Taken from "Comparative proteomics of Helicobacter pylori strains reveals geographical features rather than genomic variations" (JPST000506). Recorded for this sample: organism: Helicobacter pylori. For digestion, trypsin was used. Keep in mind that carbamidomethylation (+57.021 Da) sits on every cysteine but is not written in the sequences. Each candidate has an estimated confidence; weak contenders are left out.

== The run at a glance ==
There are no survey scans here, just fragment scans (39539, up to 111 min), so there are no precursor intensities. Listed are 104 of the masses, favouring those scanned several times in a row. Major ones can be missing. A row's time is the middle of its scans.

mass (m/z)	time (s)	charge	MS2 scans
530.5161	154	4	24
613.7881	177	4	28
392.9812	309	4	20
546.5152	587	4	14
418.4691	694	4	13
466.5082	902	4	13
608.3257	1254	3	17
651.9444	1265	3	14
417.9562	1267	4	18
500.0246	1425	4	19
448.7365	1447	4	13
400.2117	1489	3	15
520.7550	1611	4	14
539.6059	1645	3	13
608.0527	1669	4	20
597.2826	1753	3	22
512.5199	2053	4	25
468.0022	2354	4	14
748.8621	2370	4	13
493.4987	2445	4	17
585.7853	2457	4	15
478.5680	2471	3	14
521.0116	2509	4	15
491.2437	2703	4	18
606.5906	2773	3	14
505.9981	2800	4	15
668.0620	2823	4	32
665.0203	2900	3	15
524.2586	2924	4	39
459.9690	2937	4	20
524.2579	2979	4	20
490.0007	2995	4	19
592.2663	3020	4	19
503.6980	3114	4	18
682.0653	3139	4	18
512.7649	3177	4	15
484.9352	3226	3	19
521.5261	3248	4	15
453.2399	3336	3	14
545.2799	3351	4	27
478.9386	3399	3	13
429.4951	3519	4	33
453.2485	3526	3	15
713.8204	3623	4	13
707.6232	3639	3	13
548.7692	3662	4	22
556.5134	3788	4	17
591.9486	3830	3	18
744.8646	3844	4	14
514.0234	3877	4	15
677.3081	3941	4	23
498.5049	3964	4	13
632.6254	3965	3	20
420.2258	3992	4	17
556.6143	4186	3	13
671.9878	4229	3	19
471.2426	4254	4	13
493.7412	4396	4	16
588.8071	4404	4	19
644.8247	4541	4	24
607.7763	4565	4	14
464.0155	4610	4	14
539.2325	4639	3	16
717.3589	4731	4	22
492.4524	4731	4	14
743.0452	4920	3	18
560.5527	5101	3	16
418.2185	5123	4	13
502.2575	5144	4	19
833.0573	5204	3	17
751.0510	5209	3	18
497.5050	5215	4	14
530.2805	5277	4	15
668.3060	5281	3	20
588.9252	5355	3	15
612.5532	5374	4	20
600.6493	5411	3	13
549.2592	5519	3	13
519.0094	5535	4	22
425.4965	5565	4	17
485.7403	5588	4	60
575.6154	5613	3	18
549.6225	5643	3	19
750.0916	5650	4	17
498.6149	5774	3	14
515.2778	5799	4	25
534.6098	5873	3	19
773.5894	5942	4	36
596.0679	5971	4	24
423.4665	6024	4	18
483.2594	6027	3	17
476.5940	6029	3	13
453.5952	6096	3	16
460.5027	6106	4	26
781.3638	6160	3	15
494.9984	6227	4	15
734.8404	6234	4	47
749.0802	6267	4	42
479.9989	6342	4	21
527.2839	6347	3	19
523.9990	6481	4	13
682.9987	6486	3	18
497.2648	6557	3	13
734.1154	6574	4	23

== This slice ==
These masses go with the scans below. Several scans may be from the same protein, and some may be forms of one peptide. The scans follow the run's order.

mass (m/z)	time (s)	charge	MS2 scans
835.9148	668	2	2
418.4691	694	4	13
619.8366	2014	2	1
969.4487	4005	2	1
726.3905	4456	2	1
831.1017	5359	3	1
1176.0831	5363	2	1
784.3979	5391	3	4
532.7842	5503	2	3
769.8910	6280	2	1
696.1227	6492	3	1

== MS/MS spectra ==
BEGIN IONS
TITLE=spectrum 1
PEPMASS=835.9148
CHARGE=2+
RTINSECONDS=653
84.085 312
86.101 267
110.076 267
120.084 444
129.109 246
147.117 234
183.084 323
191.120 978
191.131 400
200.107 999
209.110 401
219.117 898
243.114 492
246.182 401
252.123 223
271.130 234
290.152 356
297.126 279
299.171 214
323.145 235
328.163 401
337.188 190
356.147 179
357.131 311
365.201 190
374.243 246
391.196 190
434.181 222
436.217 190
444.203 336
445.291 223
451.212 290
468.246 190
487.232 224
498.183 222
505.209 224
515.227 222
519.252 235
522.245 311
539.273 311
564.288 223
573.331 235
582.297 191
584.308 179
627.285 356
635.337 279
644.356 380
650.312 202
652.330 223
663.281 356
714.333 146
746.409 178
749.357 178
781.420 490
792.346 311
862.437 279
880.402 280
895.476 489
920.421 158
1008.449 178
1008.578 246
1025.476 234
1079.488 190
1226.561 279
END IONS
Annotated peaks:
mz,ion
147.117,y1+
191.120,a2+
219.117,b2+
290.152,b3+
299.171,int(AQV)
323.145,int(NHA)
445.291,y4+
451.212,int(NHAQ)
487.232,int(QNML)
515.227,b5-NH3+
573.331,y5+
644.356,y6+
663.281,b6+
781.420,y7+
895.476,y8+
1008.578,y9+
1226.561,b11+
Leading candidate: AFAQNMLNHAQVQAK [0.98]
Source protein: a variant or close relative of Putative Outer membrane protein (A0A6F8EKS1)

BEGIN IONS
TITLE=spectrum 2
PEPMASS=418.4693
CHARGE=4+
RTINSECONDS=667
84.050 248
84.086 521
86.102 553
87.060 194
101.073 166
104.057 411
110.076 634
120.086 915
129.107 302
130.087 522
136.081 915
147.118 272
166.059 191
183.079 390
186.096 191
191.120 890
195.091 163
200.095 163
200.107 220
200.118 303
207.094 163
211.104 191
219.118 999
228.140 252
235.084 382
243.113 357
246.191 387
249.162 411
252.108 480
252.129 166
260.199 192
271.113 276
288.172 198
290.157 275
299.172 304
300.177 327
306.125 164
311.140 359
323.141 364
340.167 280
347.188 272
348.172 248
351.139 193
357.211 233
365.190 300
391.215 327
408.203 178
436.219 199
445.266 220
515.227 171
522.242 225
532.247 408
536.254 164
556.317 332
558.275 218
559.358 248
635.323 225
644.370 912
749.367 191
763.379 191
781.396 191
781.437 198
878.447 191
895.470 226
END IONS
The same neutral mass as scan 1, at another charge and at about the same time. Shared peaks include that scan's b2+, b3+, y1+, y6+, y7+ and y8+.
Annotated peaks:
mz,ion
101.073,imm(Q)
130.087,y1-NH3+
147.118,y1+
191.120,a2+
219.118,b2+
290.157,b3+
299.172,y8+++
323.141,int(NHA)
365.190,int(LNH)
391.215,y7++
445.266,y4+
515.227,b5-NH3+
532.247,b5+
556.317,y5-NH3+
644.370,y6+
781.437,y7+
878.447,y8-NH3+
895.470,y8+
Leading candidate: AFAQNMLNHAQVQAK [0.99]
Source protein: a variant or close relative of Putative Outer membrane protein (A0A6F8EKS1)

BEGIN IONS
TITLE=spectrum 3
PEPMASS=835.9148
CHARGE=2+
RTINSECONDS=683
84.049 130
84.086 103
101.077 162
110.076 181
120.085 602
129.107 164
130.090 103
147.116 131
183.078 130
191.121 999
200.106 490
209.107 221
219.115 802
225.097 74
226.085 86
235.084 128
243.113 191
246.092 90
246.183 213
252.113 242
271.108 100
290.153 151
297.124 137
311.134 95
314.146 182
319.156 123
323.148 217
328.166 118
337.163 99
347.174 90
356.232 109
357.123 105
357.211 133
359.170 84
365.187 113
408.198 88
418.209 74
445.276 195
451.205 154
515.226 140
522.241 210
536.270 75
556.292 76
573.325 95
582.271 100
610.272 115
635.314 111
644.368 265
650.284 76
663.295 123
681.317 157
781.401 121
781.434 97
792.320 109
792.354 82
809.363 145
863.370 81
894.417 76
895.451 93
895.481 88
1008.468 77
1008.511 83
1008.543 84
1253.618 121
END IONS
The same precursor as scan 1. Shared peaks include scan 1's b2+, b3+, b6+, y1+, y5+, y6+, y7+ and y8+.
Annotated peaks:
mz,ion
130.090,y1-NH3+
147.116,y1+
191.121,a2+
219.115,b2+
290.153,b3+
314.146,int(AQN)
323.148,int(NHA)
337.163,int(HAQ)
347.174,int(FAQ)
359.170,int(NML)
418.209,b4+
445.276,y4+
451.205,int(NHAQ)
515.226,b5-NH3+
556.292,y5-NH3+
573.325,y5+
644.368,y6+
663.295,b6+
781.434,y7+
895.481,y8+
1008.543,y9+
1253.618,y11+
Leading candidate: AFAQNMLNHAQVQAK [0.95]
Source protein: a variant or close relative of Putative Outer membrane protein (A0A6F8EKS1)

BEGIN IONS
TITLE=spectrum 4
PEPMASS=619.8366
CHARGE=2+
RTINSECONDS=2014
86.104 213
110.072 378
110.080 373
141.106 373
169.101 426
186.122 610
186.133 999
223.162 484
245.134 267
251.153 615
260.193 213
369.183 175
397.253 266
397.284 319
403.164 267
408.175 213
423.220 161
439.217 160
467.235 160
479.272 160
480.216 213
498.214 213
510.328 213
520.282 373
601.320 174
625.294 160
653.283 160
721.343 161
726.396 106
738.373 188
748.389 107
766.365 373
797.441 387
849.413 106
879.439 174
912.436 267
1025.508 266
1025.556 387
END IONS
Annotated peaks:
mz,ion
110.072,imm(H)
186.122,a2+
260.193,y2+
397.253,y3+
510.328,y4+
726.396,y6+
797.441,y7+
912.436,y8+
1025.556,y9+
Leading candidate: NVLDATDIHLK [0.99]
Source protein: Flagellar assembly protein FliH (B0X41_00695, A0AB36KE81)

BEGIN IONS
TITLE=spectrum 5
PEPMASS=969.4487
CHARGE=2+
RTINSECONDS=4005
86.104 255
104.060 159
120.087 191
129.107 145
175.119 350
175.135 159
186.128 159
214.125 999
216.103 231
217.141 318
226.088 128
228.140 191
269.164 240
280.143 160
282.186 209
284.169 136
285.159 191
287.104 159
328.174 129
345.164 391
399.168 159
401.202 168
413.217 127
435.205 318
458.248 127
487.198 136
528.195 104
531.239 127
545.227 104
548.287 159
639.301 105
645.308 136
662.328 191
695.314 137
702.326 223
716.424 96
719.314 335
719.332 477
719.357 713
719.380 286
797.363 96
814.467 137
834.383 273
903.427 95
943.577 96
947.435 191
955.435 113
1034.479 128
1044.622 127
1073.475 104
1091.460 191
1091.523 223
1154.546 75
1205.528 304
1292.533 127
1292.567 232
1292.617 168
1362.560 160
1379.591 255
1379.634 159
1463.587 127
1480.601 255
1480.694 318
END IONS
Annotated peaks:
mz,ion
175.119,y1+
186.128,a3+
214.125,b3+
228.140,int(NL)
285.159,int(GNL)
287.104,int(DGN)
345.164,b4+
435.205,y3+
458.248,b5+
531.239,y4-NH3+
548.287,y4+
645.308,y5-NH3+
662.328,y5+
702.326,y6-NH3+
719.357,y6+
797.363,y15++
834.383,y7+
903.427,y17-H2O++
947.435,y8+
1034.479,y9+
1073.475,y10-H2O+
1091.523,y10+
1205.528,y11+
1292.567,y12+
1362.560,y13-NH3+
1379.634,y13+
1463.587,y14-NH3+
1480.694,y14+
Leading candidate: GGVMITSSNGSLDGNLMER [0.99]
Source protein: Flagellar assembly protein FliH (B0X41_00695, A0AB36KE81)

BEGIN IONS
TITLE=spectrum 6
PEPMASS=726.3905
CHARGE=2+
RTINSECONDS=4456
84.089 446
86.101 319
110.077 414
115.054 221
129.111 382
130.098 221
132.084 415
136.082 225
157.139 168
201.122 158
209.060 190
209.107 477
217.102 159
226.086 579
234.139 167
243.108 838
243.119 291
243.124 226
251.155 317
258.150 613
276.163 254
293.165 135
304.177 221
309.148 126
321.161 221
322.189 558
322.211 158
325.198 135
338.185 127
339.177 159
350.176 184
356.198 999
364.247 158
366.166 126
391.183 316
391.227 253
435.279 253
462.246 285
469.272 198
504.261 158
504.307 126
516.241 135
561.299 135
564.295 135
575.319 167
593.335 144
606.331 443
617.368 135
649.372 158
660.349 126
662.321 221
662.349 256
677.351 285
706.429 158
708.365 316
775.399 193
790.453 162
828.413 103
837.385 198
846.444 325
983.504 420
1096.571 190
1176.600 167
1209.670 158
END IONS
Annotated peaks:
mz,ion
201.122,int(IS)
226.086,b2-NH3+
243.108,b2+
258.150,y2-H2O+
276.163,y2+
322.189,int(LHA)
338.185,b3-H2O+
339.177,b3-NH3+
356.198,b3+
391.183,y3+
469.272,b4+
504.261,y4+
575.319,y5+
606.331,b5+
649.372,a6+
660.349,b6-NH3+
662.349,y6+
677.351,b6+
775.399,y7+
790.453,b7+
828.413,y8-H2O+
846.444,y8+
983.504,y9+
1096.571,y10+
1176.600,b11+
1209.670,y11+
Leading candidate: NQLLHAISALDEK [0.99]
Source protein: a variant or close relative of Flagellar assembly protein FliH (B0X41_00695, A0AB36KE81)

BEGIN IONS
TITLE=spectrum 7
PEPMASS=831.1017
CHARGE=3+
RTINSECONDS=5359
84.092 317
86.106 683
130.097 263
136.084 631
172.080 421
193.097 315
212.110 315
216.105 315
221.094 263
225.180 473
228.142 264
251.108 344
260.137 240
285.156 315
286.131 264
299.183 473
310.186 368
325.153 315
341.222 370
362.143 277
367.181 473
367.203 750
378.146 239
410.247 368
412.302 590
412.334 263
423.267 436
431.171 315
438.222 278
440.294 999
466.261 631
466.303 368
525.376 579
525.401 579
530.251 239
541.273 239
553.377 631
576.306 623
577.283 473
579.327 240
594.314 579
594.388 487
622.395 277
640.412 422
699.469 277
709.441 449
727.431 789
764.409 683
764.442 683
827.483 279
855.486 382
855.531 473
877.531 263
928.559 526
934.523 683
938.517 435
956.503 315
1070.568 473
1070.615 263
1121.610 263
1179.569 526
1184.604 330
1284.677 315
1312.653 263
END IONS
Annotated peaks:
mz,ion
285.156,int(NGI)
310.186,y2+
367.203,y3+
412.302,a4+
423.267,b4-NH3+
440.294,b4+
525.376,a5+
553.377,b5+
622.395,b6-H2O+
640.412,b6+
709.441,b7-H2O+
727.431,b7+
764.442,y7+
855.486,b8+
877.531,y8+
934.523,y9+
938.517,b9-H2O+
1070.615,b10+
1179.569,y11+
1184.604,b11+
1284.677,a13+
1312.653,b13+
Leading candidate: RIGLISSQTNNGAMNGIGVQIGYK [0.50]; or RIGIISSQTNNGAMNGIGVQIGYK [0.50]
Source protein: Putative Outer membrane protein (A0A6F8EKS1)

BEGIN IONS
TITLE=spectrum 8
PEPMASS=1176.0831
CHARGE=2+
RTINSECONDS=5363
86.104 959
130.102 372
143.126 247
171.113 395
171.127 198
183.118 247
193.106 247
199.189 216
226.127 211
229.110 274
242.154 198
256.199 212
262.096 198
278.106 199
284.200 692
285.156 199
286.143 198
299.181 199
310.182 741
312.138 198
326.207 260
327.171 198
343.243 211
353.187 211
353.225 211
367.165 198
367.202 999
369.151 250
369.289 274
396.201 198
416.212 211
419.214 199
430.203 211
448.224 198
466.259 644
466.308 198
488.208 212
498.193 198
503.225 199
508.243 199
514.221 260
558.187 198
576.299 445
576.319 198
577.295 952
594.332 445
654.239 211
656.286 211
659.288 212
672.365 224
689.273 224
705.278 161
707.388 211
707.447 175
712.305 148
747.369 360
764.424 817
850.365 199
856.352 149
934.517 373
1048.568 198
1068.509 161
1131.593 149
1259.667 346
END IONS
Annotated peaks:
mz,ion
284.200,int(IGI)
285.156,int(NGI)
310.182,y2+
367.202,y3+
466.259,y4+
577.295,y5-NH3+
594.332,y5+
707.388,y6+
747.369,y7-NH3+
764.424,y7+
934.517,y9+
1048.568,y10+
1131.593,y11-CH4SO+
1259.667,y13-CH4SO+
Leading candidate: VGIVNSQTNNGAM[Oxidation]NGIGIQVGYK at M+1 [0.30]; or IGLISSQTNNGAM[Oxidation]NGIGVQIGYK [0.30]; or IGIISSQTNNGAM[Oxidation]NGIGVQIGYK [0.30]

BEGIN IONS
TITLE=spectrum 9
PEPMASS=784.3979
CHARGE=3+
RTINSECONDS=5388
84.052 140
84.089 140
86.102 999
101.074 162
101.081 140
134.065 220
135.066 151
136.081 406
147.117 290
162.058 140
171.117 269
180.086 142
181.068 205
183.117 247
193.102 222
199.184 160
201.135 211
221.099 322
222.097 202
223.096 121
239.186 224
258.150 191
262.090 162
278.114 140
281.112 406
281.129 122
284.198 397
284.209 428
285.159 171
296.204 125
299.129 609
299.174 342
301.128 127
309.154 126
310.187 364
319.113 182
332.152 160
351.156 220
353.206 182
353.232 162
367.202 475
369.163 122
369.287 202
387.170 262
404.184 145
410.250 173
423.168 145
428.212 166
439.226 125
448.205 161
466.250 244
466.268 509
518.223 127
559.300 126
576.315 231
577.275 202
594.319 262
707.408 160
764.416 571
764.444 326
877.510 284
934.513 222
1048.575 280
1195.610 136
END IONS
Annotated peaks:
mz,ion
147.117,y1+
284.198,int(IGI)
285.159,int(NGI)
299.174,int(GIQ)
310.187,y2+
367.202,y3+
466.268,y4+
594.319,y5+
707.408,y6+
764.444,y7+
877.510,y8+
934.513,y9+
1048.575,y10+
1195.610,y11+
Leading candidate: VGIVNSQTNNGAM[Oxidation]NGIGIQVGYK at M+1 [0.45]; or IGLISSQTNNGAM[Oxidation]NGIGVQIGYK [0.20]; or IGIISSQTNNGAM[Oxidation]NGIGVQIGYK [0.20]

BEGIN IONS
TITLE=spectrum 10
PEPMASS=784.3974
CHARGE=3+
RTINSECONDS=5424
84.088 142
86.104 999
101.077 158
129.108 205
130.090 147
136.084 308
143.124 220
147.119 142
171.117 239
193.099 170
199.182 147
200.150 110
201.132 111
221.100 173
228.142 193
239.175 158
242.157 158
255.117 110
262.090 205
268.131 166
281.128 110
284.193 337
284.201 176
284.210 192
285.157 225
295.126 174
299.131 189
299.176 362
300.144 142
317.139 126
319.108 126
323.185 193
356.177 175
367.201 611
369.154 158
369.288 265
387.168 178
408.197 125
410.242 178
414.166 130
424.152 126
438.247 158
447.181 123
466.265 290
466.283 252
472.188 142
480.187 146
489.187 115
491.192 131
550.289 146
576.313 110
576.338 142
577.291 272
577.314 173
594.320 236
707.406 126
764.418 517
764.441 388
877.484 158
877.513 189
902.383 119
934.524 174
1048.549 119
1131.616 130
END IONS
Annotated peaks:
mz,ion
130.090,y1-NH3+
367.201,y3+
466.265,y4+
577.291,y5-NH3+
594.320,y5+
707.406,y6+
764.441,y7+
877.513,y8+
934.524,y9+
1048.549,y10+
1131.616,y11-CH4SO+
Leading candidate: VGIVNSQTNNGAM[Oxidation]NGIGIQVGYK at M+1 [0.80]

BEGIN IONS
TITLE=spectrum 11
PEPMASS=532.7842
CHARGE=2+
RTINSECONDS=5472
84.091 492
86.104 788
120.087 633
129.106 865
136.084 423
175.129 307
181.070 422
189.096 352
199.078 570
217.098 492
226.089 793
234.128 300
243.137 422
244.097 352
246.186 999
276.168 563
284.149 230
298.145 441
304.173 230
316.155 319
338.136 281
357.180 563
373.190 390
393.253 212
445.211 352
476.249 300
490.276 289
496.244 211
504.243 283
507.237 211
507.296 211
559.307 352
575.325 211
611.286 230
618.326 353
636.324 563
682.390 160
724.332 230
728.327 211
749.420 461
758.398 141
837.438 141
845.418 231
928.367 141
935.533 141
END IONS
Annotated peaks:
mz,ion
199.078,b2-H2O+
246.186,y2+
298.145,b3-H2O+
316.155,b3+
357.180,int(LEN)
393.253,y3+
490.276,y4-NH3+
504.243,int(LENF)
507.296,y4+
618.326,y5-H2O+
636.324,y5+
749.420,y6+
935.533,y8+
Leading candidate: ESVLENFKV [0.99]
Source protein: Flagellar assembly protein FliH (B0X41_00695, A0AB36KE81)

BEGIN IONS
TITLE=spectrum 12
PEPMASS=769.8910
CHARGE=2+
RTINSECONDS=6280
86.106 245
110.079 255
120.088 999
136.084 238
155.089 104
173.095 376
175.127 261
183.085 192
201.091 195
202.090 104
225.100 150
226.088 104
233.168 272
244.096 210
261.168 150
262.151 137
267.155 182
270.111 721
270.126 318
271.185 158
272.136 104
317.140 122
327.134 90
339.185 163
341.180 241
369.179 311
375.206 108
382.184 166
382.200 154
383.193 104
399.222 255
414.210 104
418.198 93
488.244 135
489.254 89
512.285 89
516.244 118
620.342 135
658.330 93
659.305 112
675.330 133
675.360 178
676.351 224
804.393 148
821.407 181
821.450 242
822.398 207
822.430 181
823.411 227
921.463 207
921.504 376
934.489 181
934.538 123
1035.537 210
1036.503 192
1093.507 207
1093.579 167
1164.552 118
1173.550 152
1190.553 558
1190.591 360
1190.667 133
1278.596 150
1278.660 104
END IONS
Annotated peaks:
mz,ion
233.168,a2+
261.168,b2+
271.185,y2-NH3+
375.206,b3+
620.342,y5+
804.393,y7-NH3+
821.407,y7+
934.489,y8+
1035.537,y9+
1164.552,y10+
1278.660,y11+
Leading candidate: IFNETLSNNAFLR [0.90]
Source protein: ABC transporter ATP-binding protein (C2842_04180, A0AAC8SAZ3)

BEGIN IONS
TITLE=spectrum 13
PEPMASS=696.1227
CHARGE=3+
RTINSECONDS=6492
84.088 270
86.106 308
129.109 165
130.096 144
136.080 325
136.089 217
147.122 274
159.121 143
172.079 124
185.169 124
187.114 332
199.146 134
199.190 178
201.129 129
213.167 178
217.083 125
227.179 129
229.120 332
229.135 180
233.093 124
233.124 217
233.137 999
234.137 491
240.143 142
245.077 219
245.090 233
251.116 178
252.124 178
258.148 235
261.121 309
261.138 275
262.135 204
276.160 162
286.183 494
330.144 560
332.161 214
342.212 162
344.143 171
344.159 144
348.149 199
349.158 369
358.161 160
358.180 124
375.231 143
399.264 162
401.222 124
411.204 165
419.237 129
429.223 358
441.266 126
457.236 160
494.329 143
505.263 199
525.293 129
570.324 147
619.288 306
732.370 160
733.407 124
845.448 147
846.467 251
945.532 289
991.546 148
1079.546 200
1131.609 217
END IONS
Annotated peaks: none made
Leading candidate: not identified

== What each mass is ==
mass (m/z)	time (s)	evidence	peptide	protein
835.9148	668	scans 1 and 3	AFAQNMLNHAQVQAK	a variant or close relative of Putative Outer membrane protein (A0A6F8EKS1)
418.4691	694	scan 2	AFAQNMLNHAQVQAK	a variant or close relative of Putative Outer membrane protein (A0A6F8EKS1)
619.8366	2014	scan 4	NVLDATDIHLK	Flagellar assembly protein FliH (A0AB36KE81)
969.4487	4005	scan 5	GGVMITSSNGSLDGNLMER	Flagellar assembly protein FliH (A0AB36KE81)
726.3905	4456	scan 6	NQLLHAISALDEK	a variant or close relative of Flagellar assembly protein FliH (A0AB36KE81)
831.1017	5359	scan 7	RIGLISSQTNNGAMNGIGVQIGYK (I or L uncertain)	Putative Outer membrane protein (A0A6F8EKS1)
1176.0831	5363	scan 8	VGIVNSQTNNGAM[Oxidation]NGIGIQVGYK at M+1 (only a guess)	-
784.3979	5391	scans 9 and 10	VGIVNSQTNNGAM[Oxidation]NGIGIQVGYK at M+1 (uncertain)	-
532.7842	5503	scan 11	ESVLENFKV	Flagellar assembly protein FliH (A0AB36KE81)
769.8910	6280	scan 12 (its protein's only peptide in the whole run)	IFNETLSNNAFLR	ABC transporter ATP-binding protein (A0AAC8SAZ3) (rests on one peptide)
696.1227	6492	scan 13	unassigned	-

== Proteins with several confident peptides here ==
- Scans 1, 2, 3 and 7: 2 peptides of Putative Outer membrane protein (A0A6F8EKS1) or of its close relatives.
- Scans 4, 5, 6 and 11: 4 peptides of Flagellar assembly protein FliH (B0X41_00695, A0AB36KE81) or of its close relatives.